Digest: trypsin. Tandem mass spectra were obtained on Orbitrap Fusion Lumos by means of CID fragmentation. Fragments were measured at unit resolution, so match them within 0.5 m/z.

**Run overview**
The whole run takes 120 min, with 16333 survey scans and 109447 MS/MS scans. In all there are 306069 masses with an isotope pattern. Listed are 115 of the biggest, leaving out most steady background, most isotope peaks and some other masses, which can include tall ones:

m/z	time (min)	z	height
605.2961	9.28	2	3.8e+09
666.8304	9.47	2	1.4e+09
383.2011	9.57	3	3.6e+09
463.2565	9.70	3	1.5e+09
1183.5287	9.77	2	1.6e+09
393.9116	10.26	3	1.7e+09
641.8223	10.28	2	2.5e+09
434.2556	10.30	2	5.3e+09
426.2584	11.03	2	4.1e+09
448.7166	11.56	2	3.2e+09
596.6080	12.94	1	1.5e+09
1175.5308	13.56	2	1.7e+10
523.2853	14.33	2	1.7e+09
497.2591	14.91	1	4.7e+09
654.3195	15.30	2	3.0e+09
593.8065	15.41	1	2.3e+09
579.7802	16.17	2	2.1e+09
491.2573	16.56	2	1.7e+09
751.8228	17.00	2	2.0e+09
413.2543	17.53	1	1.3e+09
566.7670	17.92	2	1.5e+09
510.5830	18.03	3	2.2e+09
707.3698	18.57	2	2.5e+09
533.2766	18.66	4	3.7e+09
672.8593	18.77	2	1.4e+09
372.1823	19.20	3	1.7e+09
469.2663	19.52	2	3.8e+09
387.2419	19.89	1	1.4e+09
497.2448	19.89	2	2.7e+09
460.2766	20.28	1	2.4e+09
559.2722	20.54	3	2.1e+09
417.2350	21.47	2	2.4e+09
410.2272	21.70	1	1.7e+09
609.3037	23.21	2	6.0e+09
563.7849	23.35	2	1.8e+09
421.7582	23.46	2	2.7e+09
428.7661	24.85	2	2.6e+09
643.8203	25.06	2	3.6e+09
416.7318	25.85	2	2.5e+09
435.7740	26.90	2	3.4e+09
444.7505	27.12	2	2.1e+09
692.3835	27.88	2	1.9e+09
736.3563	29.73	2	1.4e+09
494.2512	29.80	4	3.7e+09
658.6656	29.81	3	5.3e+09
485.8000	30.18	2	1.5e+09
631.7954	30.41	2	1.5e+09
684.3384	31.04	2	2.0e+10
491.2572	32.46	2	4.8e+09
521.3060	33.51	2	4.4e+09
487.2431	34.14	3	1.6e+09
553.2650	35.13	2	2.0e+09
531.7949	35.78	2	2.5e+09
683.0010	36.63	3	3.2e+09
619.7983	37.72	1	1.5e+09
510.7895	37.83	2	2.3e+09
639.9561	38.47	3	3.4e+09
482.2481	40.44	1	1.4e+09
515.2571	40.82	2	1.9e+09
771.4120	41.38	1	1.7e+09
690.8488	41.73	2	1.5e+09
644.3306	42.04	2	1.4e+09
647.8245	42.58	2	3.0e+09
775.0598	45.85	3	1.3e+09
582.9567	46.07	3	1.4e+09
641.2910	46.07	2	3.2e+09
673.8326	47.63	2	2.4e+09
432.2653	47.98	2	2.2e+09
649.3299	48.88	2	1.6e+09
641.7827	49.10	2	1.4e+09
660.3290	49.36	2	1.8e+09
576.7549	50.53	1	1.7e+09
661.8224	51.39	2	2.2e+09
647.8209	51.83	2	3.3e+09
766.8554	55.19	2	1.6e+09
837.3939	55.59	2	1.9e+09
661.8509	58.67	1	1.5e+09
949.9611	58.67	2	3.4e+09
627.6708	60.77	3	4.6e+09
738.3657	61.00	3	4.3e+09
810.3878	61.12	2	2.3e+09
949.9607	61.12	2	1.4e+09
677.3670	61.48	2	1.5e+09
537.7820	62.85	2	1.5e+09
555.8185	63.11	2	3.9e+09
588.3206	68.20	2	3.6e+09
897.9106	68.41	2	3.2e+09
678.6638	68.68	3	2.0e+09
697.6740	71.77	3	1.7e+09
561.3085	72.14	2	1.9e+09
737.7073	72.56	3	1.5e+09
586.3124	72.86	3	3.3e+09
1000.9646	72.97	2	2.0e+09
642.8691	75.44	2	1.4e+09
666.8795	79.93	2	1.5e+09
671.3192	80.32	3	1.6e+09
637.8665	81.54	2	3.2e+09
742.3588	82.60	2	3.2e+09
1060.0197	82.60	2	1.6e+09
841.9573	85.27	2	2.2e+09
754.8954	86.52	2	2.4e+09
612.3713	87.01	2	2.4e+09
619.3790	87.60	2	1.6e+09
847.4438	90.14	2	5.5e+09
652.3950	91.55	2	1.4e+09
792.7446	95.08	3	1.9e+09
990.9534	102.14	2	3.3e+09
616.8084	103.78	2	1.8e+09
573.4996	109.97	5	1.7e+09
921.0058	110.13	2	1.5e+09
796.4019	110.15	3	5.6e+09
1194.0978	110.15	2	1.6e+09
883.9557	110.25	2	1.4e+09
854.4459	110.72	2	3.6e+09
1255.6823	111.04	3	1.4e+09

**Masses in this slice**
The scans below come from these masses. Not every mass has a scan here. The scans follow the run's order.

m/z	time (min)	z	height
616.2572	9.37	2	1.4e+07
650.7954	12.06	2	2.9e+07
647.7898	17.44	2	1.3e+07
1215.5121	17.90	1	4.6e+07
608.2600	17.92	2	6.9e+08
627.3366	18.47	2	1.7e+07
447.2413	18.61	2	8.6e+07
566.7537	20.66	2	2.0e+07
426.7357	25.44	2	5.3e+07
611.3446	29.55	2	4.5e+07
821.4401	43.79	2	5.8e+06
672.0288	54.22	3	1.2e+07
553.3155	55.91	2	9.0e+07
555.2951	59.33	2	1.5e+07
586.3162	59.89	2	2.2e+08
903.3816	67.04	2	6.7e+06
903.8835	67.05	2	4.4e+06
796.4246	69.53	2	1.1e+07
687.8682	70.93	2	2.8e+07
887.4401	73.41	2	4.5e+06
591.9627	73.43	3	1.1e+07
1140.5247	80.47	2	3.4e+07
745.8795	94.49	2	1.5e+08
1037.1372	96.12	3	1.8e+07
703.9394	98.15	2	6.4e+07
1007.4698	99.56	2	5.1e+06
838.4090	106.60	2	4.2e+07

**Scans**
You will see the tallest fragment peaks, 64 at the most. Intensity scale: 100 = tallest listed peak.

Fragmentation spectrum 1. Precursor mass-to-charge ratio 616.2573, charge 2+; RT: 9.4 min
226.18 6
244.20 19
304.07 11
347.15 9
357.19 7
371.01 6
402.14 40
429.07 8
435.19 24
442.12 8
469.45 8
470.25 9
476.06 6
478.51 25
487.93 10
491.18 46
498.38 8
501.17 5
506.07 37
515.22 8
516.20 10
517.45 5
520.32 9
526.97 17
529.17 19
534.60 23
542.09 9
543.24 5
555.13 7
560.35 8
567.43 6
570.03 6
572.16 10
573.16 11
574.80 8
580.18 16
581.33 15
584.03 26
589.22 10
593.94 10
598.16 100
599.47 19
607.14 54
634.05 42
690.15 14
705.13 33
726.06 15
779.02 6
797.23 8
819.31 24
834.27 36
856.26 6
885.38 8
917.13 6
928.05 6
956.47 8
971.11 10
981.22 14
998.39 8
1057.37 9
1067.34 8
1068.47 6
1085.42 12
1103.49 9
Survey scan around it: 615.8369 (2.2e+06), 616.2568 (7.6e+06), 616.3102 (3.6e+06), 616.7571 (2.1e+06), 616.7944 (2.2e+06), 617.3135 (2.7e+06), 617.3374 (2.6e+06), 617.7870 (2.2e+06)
First choice: YSM[+15.9949]EAQAMER
Probability correct: 0.99
Labelled peaks: 304.07 is y2, 435.19 is y3, 491.18 is y8++, 506.07 is y4, 526.97 is b4, 534.60 is y9++, 570.03 is a5, 580.18 is b5-H2O, 598.16 is b5, 607.14 is p-H2O++, 634.05 is y5, 705.13 is y6, 726.06 is b6, 779.02 is b7-H2O, 797.23 is b7, 834.27 is y7, 928.05 is b8, 981.22 is y8, 1057.37 is b9

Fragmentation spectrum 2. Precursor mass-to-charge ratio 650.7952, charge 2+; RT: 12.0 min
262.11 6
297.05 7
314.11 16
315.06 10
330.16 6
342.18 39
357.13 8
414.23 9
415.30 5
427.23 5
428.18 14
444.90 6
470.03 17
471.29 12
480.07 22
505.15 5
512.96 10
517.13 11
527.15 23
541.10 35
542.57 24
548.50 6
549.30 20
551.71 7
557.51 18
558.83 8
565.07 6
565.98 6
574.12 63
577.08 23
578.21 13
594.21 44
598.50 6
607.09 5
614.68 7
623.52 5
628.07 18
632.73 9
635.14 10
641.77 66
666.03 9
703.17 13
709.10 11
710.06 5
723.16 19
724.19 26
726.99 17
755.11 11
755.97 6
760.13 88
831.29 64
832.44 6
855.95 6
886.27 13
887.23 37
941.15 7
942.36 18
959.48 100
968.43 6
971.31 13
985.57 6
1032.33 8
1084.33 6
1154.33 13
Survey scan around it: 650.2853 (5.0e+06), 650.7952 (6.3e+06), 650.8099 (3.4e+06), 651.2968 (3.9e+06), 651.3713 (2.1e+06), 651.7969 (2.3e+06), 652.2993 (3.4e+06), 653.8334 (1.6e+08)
First choice: IC[+125.0477]QAGEGPSADK
Probability correct: 0.99
Labelled peaks: 262.11 is y2, 314.11 is a2, 342.18 is b2, 470.03 is b3, 480.07 is y10++, 517.13 is y5, 541.10 is b4, 574.12 is y6, 594.21 is y11++, 641.77 is p-H2O++, 703.17 is y7, 709.10 is b6-H2O, 760.13 is y8, 831.29 is y9, 832.44 is y9 isotope, 942.36 is y10-NH3, 959.48 is y10, 1154.33 is b11

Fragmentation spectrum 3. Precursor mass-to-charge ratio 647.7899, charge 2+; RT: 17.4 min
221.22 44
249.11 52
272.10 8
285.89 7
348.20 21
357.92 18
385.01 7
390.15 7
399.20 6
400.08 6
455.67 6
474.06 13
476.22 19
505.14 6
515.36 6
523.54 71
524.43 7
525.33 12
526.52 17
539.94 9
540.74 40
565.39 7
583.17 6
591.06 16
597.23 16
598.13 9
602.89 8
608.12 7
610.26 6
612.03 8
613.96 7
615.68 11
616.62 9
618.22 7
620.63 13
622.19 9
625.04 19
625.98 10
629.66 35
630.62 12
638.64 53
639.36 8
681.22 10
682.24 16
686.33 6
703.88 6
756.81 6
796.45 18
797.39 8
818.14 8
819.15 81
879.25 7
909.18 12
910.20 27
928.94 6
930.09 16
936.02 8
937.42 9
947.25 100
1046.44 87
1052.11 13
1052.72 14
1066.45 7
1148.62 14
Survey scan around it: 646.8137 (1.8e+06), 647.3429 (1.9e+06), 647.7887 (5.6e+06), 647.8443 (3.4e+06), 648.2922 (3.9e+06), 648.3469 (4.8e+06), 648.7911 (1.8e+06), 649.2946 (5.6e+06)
First choice: TFVQC[+125.0477]NSNEK
Probability correct: 0.99
Labelled peaks: 221.22 is a2, 249.11 is b2, 348.20 is b3, 390.15 is y3, 476.22 is b4, 523.54 is y8++, 591.06 is y5, 597.23 is y9++, 638.64 is p-H2O++, 686.33 is b5-H2O, 818.14 is b6, 819.15 is y6, 947.25 is y7, 1046.44 is y8, 1148.62 is b9

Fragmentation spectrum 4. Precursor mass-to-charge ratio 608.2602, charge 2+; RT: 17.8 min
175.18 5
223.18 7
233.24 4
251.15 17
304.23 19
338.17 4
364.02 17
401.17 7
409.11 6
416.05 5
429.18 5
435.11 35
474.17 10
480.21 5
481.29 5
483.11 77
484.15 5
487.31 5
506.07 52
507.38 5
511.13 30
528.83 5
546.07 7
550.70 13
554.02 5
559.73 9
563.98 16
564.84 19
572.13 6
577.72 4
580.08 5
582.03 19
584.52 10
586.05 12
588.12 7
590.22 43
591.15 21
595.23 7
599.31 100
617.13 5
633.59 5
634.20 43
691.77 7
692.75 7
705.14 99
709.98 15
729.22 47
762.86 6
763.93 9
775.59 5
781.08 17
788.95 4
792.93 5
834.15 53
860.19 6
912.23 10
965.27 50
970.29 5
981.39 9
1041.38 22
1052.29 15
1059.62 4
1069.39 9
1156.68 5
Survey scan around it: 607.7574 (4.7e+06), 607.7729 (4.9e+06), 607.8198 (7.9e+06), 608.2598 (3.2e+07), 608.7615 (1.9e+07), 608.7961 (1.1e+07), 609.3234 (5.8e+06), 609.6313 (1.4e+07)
Relative to scan 1, this peptide measures about 15.99 Da lighter. Recurring here: scan 1's y2, y3, y4, y5, y6 and y7. Moved by the same mass: that scan's b4 to 511.13, b5 to 582.03, b6 to 709.98, b7 to 781.08, b8 to 912.23.
First choice: YSMEAQAMER
Probability correct: 0.99
Labelled peaks: 251.15 is b2, 304.23 is y2, 364.02 is b3-H2O, 435.11 is y3, 474.17 is y8-H2O++, 483.11 is y8++ or a4, 506.07 is y4, 511.13 is b4, 554.02 is a5, 563.98 is b5-H2O, 582.03 is b5, 599.31 is p-H2O++, 617.13 is y5-NH3, 634.20 is y5, 705.14 is y6, 709.98 is b6, 781.08 is b7, 834.15 is y7, 912.23 is b8, 965.27 is y8, 1041.38 is b9, 1052.29 is y9

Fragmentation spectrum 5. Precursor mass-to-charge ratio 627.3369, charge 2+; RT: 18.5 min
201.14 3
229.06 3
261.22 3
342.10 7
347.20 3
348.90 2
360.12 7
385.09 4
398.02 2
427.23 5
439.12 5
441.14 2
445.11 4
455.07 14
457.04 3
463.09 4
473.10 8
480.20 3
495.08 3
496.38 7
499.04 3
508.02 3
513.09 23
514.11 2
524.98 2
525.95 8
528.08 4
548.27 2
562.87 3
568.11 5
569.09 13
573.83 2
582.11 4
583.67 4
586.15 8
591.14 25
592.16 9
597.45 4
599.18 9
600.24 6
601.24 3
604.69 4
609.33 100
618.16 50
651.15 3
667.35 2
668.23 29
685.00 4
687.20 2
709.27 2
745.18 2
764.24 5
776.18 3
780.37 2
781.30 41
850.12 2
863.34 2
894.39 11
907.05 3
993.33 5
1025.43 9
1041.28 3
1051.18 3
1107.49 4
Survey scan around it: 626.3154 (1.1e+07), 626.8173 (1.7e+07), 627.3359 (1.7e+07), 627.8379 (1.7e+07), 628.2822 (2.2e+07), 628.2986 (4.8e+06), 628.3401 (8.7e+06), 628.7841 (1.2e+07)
First choice: EVMIIVNGHNK
Probability correct: 0.99
Labelled peaks: 229.06 is b2, 342.10 is b3-H2O, 360.12 is b3, 398.02 is y3, 445.11 is a4, 455.07 is y4 or b4-H2O, 473.10 is b4, 513.09 is y9++, 568.11 is b5-H2O, 569.09 is y5, 586.15 is b5, 618.16 is p-H2O++, 651.15 is y6-NH3, 667.35 is b6-H2O, 668.23 is y6, 764.24 is y7-NH3, 781.30 is y7, 894.39 is y8, 993.33 is b9, 1025.43 is y9

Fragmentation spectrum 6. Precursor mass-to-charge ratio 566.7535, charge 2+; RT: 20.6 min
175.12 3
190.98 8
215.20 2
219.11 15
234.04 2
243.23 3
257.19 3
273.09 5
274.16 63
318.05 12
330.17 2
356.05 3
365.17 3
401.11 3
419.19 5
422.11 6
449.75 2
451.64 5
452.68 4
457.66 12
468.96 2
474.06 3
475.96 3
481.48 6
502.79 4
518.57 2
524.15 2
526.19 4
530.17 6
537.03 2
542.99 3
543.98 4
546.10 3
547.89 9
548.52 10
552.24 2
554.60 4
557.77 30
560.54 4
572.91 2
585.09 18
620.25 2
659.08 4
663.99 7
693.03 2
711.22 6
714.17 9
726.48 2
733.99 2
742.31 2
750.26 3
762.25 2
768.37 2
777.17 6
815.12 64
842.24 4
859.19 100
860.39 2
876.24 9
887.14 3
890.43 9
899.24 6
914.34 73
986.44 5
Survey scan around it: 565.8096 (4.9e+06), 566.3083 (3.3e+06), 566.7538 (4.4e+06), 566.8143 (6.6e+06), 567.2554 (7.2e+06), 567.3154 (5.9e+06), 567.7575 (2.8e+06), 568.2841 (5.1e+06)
First choice: SMVTEYGMSK
Probability correct: 0.99
Labelled peaks: 190.98 is a2, 219.11 is b2, 234.04 is y2, 318.05 is b3, 365.17 is y3, 401.11 is b4-H2O, 419.19 is b4, 422.11 is y4, 457.66 is y8++, 530.17 is b5-H2O, 547.89 is b5, 557.77 is p-H2O++, 585.09 is y5, 711.22 is b6, 714.17 is y6, 750.26 is b7-H2O, 768.37 is b7, 815.12 is y7, 899.24 is b8, 914.34 is y8, 986.44 is b9

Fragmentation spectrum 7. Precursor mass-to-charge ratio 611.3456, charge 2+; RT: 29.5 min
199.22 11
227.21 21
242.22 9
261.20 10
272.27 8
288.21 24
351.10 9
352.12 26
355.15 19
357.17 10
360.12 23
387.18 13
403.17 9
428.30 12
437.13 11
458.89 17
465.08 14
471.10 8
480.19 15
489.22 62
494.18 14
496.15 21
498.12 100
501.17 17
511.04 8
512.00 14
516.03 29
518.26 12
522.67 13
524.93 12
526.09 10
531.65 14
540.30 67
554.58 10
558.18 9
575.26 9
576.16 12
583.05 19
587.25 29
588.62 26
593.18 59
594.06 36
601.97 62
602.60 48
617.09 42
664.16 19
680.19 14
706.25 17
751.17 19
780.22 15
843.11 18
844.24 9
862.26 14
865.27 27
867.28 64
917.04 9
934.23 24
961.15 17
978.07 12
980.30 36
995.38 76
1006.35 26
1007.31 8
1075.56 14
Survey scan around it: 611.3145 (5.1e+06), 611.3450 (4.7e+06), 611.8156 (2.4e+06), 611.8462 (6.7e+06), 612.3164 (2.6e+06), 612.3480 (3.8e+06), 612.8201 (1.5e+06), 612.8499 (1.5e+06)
First choice: LIQSYTGVVNK
Probability correct: 0.99
Labelled peaks: 227.21 is b2, 261.20 is y2, 355.15 is b3, 360.12 is y3, 498.12 is y9++, 516.03 is y5, 587.25 is b5-H2O, 601.97 is p-H2O++, 617.09 is y6, 706.25 is b6, 780.22 is y7, 862.26 is b8, 867.28 is y8, 995.38 is y9, 1075.56 is b10

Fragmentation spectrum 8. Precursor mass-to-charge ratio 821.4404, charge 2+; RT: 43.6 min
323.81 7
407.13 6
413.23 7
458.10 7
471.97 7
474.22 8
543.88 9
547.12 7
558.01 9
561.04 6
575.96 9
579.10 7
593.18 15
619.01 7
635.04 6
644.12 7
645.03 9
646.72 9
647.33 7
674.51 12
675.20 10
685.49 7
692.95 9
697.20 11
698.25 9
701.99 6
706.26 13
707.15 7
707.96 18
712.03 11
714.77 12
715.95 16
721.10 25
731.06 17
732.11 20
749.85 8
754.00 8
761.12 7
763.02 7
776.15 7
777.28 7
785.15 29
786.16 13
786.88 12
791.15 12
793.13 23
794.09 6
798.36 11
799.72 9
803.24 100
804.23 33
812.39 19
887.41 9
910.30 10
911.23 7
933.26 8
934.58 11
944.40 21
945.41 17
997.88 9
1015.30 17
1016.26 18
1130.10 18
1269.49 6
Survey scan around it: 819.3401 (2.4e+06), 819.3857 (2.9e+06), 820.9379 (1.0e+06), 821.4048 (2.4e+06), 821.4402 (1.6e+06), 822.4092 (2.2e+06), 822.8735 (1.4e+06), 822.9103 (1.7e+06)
First choice: INEVAVAGGVSANNGLR selected as M+1
Probability correct: 0.99
Labelled peaks: 593.18 is y13++, 644.12 is y6, 697.20 is b7, 731.06 is y7, 793.13 is b9-H2O, 887.41 is y9, 910.30 is b10, 911.23 is b10 isotope, 944.40 is y10, 1015.30 is y11

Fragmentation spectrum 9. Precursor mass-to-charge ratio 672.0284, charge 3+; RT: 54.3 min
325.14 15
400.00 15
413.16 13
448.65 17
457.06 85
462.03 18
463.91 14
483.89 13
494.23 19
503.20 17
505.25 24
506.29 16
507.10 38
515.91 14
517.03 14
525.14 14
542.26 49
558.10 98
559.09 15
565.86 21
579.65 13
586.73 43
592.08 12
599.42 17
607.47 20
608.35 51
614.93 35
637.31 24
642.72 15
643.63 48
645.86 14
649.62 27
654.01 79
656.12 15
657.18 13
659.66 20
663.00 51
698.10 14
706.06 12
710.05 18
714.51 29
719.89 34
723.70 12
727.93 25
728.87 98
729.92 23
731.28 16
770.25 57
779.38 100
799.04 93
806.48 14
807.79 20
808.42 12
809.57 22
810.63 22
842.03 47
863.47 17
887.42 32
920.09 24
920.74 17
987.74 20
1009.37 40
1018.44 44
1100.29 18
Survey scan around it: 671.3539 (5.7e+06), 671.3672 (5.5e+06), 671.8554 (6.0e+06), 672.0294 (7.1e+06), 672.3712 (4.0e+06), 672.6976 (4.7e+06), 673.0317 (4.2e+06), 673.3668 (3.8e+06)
First choice: RLIEASEPIYNGITGPQR
Probability correct: 0.99
Labelled peaks: 400.00 is y3, 448.65 is b8++, 457.06 is y4, 494.23 is b4-H2O or y9-H2O++, 503.20 is y9++, 505.25 is b9++, 558.10 is y5, 559.09 is y5 isotope, 586.73 is b10++, 608.35 is y11++, 643.63 is b11++, 719.89 is b13-H2O++, 728.87 is b13++, 779.38 is b14++, 842.03 is y8, 1009.37 is b9

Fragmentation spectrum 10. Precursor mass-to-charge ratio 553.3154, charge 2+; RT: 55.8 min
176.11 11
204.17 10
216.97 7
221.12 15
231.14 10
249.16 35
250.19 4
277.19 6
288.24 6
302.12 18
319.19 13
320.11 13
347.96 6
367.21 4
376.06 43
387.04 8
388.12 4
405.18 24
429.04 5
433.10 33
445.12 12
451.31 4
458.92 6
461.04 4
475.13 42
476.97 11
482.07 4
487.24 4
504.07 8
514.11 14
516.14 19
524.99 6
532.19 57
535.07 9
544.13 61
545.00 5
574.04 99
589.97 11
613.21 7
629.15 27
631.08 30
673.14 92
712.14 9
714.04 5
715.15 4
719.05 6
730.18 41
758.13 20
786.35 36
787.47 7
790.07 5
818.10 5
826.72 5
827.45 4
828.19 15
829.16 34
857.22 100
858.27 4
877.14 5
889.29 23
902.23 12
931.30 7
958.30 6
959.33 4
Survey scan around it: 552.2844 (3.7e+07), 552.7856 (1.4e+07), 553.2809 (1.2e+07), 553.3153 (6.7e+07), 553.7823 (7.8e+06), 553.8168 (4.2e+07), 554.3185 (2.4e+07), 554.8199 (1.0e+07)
First choice: FTALVVVGDGK
Probability correct: 0.99
Labelled peaks: 204.17 is y2, 221.12 is a2, 231.14 is b2-H2O, 249.16 is b2, 302.12 is b3-H2O, 319.19 is y3, 376.06 is y4, 405.18 is a4, 433.10 is b4, 475.13 is y5, 514.11 is b5-H2O, 532.19 is b5, 544.13 is p-H2O++, 574.04 is y6, 613.21 is b6-H2O, 631.08 is b6, 673.14 is y7, 730.18 is b7, 786.35 is y8, 857.22 is y9, 858.27 is y9 isotope, 902.23 is b9, 958.30 is y10

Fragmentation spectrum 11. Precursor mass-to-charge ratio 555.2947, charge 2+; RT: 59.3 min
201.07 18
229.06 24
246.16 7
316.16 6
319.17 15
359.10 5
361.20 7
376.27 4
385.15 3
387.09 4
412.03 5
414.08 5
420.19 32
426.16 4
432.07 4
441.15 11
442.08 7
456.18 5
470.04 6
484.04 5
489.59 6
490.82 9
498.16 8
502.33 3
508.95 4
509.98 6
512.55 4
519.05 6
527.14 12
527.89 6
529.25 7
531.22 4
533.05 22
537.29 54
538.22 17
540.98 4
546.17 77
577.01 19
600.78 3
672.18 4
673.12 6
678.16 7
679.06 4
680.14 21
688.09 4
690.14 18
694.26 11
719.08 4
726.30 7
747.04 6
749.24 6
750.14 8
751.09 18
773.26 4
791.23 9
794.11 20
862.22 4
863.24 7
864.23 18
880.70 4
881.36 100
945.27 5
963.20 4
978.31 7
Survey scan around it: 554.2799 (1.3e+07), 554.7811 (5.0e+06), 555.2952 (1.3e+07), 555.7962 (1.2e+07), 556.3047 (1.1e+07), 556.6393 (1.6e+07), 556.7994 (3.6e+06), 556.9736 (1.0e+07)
First choice: DLSNFITTAK
Probability correct: 0.99
Labelled peaks: 201.07 is a2 or y2-NH3, 229.06 is b2, 316.16 is b3, 319.17 is y3, 412.03 is b4-H2O, 420.19 is y4, 441.15 is y8++, 533.05 is y5, 546.17 is p-H2O++, 577.01 is b5, 672.18 is b6-H2O, 673.12 is b6-NH3, 680.14 is y6, 690.14 is b6, 773.26 is b7-H2O, 791.23 is b7, 794.11 is y7, 863.24 is y8-H2O, 864.23 is y8-NH3 or a8, 881.36 is y8, 945.27 is b9-H2O, 963.20 is b9

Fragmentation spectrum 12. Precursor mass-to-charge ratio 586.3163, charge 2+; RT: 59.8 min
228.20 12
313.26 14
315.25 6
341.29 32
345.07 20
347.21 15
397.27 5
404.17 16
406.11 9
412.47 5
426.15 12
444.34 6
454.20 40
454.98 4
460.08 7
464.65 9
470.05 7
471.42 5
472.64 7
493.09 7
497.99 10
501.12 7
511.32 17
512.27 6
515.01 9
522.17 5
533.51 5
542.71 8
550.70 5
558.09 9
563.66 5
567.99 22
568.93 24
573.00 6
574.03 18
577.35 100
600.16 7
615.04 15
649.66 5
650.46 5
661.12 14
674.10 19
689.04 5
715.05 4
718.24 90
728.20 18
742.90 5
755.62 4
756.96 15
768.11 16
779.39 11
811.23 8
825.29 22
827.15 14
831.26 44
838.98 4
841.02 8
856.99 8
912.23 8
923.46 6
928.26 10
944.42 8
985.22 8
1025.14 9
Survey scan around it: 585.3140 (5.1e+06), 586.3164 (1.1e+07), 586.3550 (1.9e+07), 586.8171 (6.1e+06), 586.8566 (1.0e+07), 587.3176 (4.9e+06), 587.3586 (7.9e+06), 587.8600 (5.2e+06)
First choice: WGAEIFHALK
Probability correct: 0.99
Labelled peaks: 313.26 is y3-H2O, 315.25 is b3, 426.15 is b4-H2O, 444.34 is b4, 577.35 is p-H2O++, 728.20 is y6

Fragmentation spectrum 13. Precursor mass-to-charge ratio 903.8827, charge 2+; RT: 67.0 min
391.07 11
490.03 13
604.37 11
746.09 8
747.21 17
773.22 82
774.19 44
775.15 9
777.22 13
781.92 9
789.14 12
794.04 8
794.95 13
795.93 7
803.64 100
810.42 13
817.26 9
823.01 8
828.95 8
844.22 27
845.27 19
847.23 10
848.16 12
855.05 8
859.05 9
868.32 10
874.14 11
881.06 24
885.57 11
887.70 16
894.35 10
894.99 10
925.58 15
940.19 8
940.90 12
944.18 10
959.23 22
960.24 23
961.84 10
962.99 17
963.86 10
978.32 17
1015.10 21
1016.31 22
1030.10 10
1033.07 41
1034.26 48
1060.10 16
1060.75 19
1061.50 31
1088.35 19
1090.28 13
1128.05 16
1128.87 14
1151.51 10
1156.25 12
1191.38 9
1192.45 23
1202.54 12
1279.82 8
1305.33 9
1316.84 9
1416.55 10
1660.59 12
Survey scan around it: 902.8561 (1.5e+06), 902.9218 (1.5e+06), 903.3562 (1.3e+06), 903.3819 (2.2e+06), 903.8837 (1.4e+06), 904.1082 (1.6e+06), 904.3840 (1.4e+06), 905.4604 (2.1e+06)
First choice: DASC[+125.0477]LMTDAPGEVDEK selected as M+1
Probability correct: 0.99
Labelled peaks: 391.07 is y3, 490.03 is y4, 746.09 is b6, 773.22 is y7, 774.19 is y7 isotope, 810.42 is y14++, 828.95 is b7-H2O, 844.22 is y8, 845.27 is y8 isotope, 847.23 is b7, 894.35 is p-H2O++, 944.18 is b8-H2O, 959.23 is y9, 1015.10 is b9-H2O, 1033.07 is b9, 1060.10 is y10, 1191.38 is y11

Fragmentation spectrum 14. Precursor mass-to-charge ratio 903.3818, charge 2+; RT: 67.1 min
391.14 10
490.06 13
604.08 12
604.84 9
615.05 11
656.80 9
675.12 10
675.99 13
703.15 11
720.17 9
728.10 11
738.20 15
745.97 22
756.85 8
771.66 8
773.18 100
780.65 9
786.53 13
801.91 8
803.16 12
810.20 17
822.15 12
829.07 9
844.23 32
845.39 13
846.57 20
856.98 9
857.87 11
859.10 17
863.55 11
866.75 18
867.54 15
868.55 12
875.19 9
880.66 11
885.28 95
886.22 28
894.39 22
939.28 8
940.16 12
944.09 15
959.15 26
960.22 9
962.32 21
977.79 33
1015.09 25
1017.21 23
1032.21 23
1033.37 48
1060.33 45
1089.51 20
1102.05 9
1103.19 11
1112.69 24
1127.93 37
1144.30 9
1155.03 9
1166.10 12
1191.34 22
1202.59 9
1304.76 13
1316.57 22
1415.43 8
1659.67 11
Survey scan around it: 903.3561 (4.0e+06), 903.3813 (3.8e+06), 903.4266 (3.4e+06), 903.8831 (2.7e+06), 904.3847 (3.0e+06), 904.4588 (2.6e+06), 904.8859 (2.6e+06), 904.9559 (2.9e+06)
First choice: DASC[+125.0477]LMTDAPGEVDEK
Probability correct: 0.99
Labelled peaks: 391.14 is y3, 490.06 is y4, 615.05 is b5, 675.99 is y6, 728.10 is b6-H2O, 745.97 is b6, 773.18 is y7, 810.20 is y14++, 829.07 is b7-H2O, 844.23 is y8, 845.39 is y8 isotope, 894.39 is p-H2O++, 944.09 is b8-H2O, 959.15 is y9, 960.22 is y9 isotope, 962.32 is b8, 1015.09 is b9-H2O, 1033.37 is b9, 1060.33 is y10, 1191.34 is y11, 1415.43 is b13, 1659.67 is b15

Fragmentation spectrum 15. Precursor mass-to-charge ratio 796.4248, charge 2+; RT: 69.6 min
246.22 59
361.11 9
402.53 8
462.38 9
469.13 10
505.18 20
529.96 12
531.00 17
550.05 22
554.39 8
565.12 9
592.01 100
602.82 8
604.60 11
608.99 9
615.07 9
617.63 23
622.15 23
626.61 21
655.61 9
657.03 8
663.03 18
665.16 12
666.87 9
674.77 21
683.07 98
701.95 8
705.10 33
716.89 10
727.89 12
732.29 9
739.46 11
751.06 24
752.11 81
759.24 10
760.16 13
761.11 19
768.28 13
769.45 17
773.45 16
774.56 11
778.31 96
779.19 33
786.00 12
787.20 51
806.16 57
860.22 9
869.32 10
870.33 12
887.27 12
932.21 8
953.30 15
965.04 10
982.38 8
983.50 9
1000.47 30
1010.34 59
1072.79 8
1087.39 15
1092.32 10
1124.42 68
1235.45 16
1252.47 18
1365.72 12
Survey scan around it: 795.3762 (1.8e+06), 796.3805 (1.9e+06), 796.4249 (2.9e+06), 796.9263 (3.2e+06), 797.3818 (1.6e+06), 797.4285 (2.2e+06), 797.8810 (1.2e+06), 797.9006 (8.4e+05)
First choice: ILLQNGFTISGSDAR
Probability correct: 0.99
Labelled peaks: 246.22 is y2, 361.11 is y3, 505.18 is y5, 565.12 is b5-NH3, 592.01 is y6, 622.15 is b6-NH3, 626.61 is y12++, 683.07 is y13++, 705.10 is y7, 768.28 is b7-H2O, 769.45 is b7-NH3, 787.20 is p-H2O++, 806.16 is y8, 869.32 is b8-H2O, 870.33 is b8-NH3, 887.27 is b8, 953.30 is y9, 982.38 is b9-H2O, 983.50 is b9-NH3, 1000.47 is b9, 1010.34 is y10, 1087.39 is b10, 1124.42 is y11, 1235.45 is y12-NH3, 1252.47 is y12, 1365.72 is y13

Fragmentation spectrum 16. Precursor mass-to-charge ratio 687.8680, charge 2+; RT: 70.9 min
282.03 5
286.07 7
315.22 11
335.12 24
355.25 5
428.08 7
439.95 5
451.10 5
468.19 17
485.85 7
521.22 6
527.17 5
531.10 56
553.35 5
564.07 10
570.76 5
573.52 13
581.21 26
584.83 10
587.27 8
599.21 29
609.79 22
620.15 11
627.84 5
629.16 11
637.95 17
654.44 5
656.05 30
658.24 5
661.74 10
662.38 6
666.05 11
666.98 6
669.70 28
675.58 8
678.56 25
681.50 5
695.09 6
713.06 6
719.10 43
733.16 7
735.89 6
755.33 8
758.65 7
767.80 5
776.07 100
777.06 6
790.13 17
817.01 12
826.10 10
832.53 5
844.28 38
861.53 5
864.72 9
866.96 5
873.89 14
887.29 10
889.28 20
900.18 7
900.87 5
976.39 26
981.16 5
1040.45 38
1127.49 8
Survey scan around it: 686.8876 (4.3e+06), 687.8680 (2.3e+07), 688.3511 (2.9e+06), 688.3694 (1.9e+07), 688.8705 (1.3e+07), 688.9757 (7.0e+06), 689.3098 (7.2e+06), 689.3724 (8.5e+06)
First choice: GVELSLGGMPVSTK
Probability correct: 0.99
Labelled peaks: 286.07 is b3, 335.12 is y3, 468.19 is b5-H2O, 531.10 is y5, 581.21 is b6-H2O, 599.21 is b6, 609.79 is y12++, 656.05 is b7, 662.38 is y6, 678.56 is p-H2O++, 695.09 is b8-H2O, 713.06 is b8, 719.10 is y7, 776.07 is y8, 777.06 is y8 isotope, 844.28 is b9, 889.28 is y9, 976.39 is y10, 1040.45 is b11, 1127.49 is b12

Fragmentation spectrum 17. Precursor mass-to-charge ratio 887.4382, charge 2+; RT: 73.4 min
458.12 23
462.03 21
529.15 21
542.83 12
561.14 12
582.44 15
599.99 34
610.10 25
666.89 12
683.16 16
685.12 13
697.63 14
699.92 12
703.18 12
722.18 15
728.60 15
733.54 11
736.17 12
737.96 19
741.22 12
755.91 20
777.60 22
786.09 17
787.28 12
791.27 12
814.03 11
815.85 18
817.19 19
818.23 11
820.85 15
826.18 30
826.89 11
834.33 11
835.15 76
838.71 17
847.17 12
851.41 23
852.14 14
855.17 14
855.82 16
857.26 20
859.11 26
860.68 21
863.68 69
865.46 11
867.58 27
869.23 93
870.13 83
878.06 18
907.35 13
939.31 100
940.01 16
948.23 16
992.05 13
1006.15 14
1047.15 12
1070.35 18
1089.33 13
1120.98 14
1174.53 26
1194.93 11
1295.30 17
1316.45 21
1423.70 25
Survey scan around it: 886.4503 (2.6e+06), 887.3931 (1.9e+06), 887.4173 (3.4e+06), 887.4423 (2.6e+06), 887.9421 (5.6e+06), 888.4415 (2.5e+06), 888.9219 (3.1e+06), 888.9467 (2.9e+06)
First choice: RWDAAPELPGAMQFGK
Probability correct: 0.99
Labelled peaks: 458.12 is b3, 462.03 is y4-NH3, 529.15 is b4, 599.99 is b5, 610.10 is y5, 826.18 is b7, 835.15 is y8, 939.31 is b8, 948.23 is y9, 1174.53 is y11, 1295.30 is b12, 1316.45 is y13, 1423.70 is b13

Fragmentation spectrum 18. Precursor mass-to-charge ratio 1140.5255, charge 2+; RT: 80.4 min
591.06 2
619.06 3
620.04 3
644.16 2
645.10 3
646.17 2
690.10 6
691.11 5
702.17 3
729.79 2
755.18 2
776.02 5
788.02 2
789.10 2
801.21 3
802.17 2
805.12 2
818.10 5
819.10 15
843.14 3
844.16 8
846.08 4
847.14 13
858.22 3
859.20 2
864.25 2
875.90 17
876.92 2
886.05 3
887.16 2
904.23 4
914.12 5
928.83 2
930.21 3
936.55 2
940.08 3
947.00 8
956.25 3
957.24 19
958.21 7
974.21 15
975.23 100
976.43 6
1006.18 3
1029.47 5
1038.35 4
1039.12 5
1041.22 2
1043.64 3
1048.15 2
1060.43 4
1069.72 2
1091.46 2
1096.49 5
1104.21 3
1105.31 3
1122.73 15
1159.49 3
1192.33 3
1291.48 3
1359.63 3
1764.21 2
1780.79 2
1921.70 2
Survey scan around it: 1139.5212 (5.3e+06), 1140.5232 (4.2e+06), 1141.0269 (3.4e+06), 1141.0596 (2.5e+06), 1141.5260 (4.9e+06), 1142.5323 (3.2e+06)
First choice: AMDIQTNFSIVNSADDAQPDK
Probability correct: 0.80
Labelled peaks: 1060.43 is y10, 1159.49 is y11, 1359.63 is y13, 1921.70 is b18

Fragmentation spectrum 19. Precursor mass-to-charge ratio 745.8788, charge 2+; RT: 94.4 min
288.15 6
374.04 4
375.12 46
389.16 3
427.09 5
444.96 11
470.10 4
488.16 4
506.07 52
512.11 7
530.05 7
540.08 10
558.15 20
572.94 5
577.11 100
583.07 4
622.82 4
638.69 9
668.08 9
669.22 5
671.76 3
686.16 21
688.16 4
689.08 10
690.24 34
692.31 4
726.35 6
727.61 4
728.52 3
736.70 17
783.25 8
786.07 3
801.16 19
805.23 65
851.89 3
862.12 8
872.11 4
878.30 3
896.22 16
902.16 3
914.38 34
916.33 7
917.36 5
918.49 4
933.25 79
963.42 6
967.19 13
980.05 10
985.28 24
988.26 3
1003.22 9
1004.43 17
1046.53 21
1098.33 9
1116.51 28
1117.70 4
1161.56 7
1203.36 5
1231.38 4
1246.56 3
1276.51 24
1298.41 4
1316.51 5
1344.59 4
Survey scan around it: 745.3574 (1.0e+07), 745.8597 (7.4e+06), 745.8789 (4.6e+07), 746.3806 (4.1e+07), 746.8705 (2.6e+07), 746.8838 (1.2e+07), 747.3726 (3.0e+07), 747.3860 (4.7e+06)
First choice: LTDDLQDIAMSLR
Probability correct: 0.99
Labelled peaks: 288.15 is y2, 375.12 is y3, 427.09 is b4-H2O, 444.96 is b4, 488.16 is y4-H2O, 506.07 is y4, 530.05 is a5, 540.08 is b5-H2O, 558.15 is b5, 577.11 is y5, 638.69 is y11++, 668.08 is b6-H2O, 686.16 is b6, 689.08 is y12++, 690.24 is y6, 736.70 is p-H2O++, 783.25 is b7-H2O, 801.16 is b7, 805.23 is y7, 896.22 is b8-H2O, 914.38 is b8, 916.33 is y8-NH3, 917.36 is y8-NH3 isotope, 933.25 is y8, 967.19 is b9-H2O, 985.28 is b9, 1046.53 is y9, 1098.33 is b10-H2O, 1116.51 is b10, 1117.70 is b10 isotope, 1161.56 is y10, 1203.36 is b11, 1276.51 is y11, 1298.41 is b12-H2O, 1316.51 is b12

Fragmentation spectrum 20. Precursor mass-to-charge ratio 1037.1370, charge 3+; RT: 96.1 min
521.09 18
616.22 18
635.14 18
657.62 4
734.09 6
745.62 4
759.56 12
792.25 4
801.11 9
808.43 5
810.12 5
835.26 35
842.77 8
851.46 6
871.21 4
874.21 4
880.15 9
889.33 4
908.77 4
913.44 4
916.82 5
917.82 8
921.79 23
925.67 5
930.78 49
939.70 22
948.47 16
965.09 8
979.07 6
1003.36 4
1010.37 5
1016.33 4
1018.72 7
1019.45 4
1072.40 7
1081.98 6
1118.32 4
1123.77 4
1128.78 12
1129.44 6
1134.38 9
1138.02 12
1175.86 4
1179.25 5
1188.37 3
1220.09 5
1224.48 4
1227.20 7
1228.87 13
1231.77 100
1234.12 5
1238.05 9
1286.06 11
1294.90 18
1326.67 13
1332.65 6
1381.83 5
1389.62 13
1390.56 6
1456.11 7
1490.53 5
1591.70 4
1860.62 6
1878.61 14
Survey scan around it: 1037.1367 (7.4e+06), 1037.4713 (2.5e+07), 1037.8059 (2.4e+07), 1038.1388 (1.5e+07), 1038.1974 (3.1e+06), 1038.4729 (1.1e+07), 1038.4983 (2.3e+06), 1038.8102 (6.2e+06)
First choice: TPMQWDDSEHSGFTTGTPWITVNPNYK
Probability correct: 0.99
Labelled peaks: 521.09 is y4, 616.22 is y10++ or a5, 635.14 is y5, 734.09 is y6, 759.56 is b13++, 801.11 is b14-H2O++, 810.12 is b14++, 835.26 is y7, 874.21 is b7, 880.15 is b16-H2O++, 930.78 is b17-H2O++, 939.70 is b17++, 948.47 is y8, 965.09 is y25-H2O+++, 1010.37 is y18++, 1118.32 is y20++, 1128.78 is b20-H2O++, 1134.38 is y9, 1138.02 is b20++, 1175.86 is y21++, 1188.37 is b21++, 1224.48 is y22-H2O++, 1227.20 is b10, 1228.87 is b22-H2O++, 1231.77 is y10, 1238.05 is b22++, 1286.06 is b23-H2O++, 1294.90 is b23++, 1326.67 is y23++, 1332.65 is y11, 1389.62 is y12, 1456.11 is y25++, 1490.53 is y13, 1591.70 is y14, 1860.62 is b17-H2O, 1878.61 is b17

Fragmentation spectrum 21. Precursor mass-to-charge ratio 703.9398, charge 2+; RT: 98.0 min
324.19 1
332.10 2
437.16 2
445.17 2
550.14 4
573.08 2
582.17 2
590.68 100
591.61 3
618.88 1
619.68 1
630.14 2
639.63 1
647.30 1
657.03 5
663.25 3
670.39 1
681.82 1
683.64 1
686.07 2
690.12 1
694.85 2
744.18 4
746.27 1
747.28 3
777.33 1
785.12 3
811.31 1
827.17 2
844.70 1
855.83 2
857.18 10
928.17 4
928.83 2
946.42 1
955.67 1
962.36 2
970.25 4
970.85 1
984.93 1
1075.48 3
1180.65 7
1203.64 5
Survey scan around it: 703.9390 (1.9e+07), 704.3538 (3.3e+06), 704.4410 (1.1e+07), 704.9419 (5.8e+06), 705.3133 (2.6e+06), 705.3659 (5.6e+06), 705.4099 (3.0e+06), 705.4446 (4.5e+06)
First choice: LIPLIINNALQGK
Probability correct: 0.99
Labelled peaks: 437.16 is b4, 445.17 is y4, 550.14 is b5, 590.68 is y11++, 663.25 is b6, 744.18 is y7, 857.18 is y8, 970.25 is y9, 1075.48 is b10, 1180.65 is y11, 1203.64 is b11

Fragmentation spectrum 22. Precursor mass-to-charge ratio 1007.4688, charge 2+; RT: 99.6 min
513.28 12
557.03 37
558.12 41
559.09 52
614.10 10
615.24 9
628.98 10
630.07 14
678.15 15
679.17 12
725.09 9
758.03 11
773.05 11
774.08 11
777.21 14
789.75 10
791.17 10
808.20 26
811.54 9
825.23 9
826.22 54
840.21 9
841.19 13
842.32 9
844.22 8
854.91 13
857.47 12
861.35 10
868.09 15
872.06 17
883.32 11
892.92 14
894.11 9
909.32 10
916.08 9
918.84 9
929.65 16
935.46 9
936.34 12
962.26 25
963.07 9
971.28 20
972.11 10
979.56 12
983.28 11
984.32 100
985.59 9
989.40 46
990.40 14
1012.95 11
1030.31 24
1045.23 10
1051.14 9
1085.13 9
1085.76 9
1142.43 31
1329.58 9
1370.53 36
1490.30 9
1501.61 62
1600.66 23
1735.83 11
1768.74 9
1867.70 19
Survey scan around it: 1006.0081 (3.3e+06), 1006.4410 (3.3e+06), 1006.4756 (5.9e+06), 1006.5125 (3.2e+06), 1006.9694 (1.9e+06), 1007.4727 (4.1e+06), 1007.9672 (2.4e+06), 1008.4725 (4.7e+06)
First choice: SNVIVMC[+125.0477]GTPESFYDVK
Probability correct: 0.99
Labelled peaks: 513.28 is b5, 758.03 is y6, 844.22 is a7, 857.47 is y14++, 872.06 is b7, 984.32 is y8, 1030.31 is b9, 1142.43 is y10, 1370.53 is y11, 1501.61 is y12, 1600.66 is y13, 1768.74 is b15, 1867.70 is b16

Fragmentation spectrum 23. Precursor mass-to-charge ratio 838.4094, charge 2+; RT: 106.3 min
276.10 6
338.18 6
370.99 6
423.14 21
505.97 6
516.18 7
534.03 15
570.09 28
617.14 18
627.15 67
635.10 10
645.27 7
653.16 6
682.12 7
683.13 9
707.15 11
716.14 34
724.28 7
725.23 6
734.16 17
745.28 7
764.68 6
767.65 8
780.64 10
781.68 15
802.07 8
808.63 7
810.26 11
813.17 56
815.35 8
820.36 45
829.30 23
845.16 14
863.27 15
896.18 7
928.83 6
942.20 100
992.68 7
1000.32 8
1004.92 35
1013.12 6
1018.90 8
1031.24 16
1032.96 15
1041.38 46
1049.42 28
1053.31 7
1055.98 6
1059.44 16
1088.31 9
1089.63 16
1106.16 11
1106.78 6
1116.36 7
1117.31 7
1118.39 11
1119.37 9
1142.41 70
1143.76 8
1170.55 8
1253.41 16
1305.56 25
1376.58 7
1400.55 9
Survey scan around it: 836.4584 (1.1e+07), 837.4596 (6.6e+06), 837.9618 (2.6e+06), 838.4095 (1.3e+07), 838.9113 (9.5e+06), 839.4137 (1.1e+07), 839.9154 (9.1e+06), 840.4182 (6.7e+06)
First choice: LGEAYTVEWGFFTR
Probability correct: 0.99
Labelled peaks: 276.10 is y2, 370.99 is b4, 423.14 is y3, 505.97 is a5, 516.18 is b5-H2O, 534.03 is b5, 570.09 is y4, 617.14 is b6-H2O, 627.15 is y5, 635.10 is b6, 653.16 is y10++, 716.14 is b7-H2O, 734.16 is b7, 781.68 is y13++, 813.17 is y6, 829.30 is p-H2O++, 845.16 is b8-H2O, 863.27 is b8, 942.20 is y7, 1031.24 is b9-H2O, 1041.38 is y8, 1049.42 is b9, 1088.31 is b10-H2O, 1106.16 is b10, 1142.41 is y9, 1253.41 is b11, 1305.56 is y10, 1376.58 is y11, 1400.55 is b12

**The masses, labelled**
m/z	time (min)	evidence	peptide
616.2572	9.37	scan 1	YSM[+15.9949]EAQAMER
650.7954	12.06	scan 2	IC[+125.0477]QAGEGPSADK
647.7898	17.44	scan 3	TFVQC[+125.0477]NSNEK
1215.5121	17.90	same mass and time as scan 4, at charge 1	YSMEAQAMER
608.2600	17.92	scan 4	YSMEAQAMER
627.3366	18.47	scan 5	EVMIIVNGHNK
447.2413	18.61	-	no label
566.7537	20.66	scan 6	SMVTEYGMSK
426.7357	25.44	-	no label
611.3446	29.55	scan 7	LIQSYTGVVNK
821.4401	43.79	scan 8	INEVAVAGGVSANNGLR selected as M+1
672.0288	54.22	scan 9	RLIEASEPIYNGITGPQR
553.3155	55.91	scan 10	FTALVVVGDGK
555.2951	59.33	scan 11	DLSNFITTAK
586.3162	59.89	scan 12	WGAEIFHALK
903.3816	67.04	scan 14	DASC[+125.0477]LMTDAPGEVDEK
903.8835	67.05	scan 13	DASC[+125.0477]LMTDAPGEVDEK selected as M+1
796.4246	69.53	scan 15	ILLQNGFTISGSDAR
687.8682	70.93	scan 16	GVELSLGGMPVSTK
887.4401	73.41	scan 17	RWDAAPELPGAMQFGK
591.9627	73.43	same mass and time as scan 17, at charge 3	RWDAAPELPGAMQFGK
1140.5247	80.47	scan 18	AMDIQTNFSIVNSADDAQPDK (uncertain)
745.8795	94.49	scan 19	LTDDLQDIAMSLR
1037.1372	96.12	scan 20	TPMQWDDSEHSGFTTGTPWITVNPNYK
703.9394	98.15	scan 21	LIPLIINNALQGK
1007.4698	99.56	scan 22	SNVIVMC[+125.0477]GTPESFYDVK
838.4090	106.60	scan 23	LGEAYTVEWGFFTR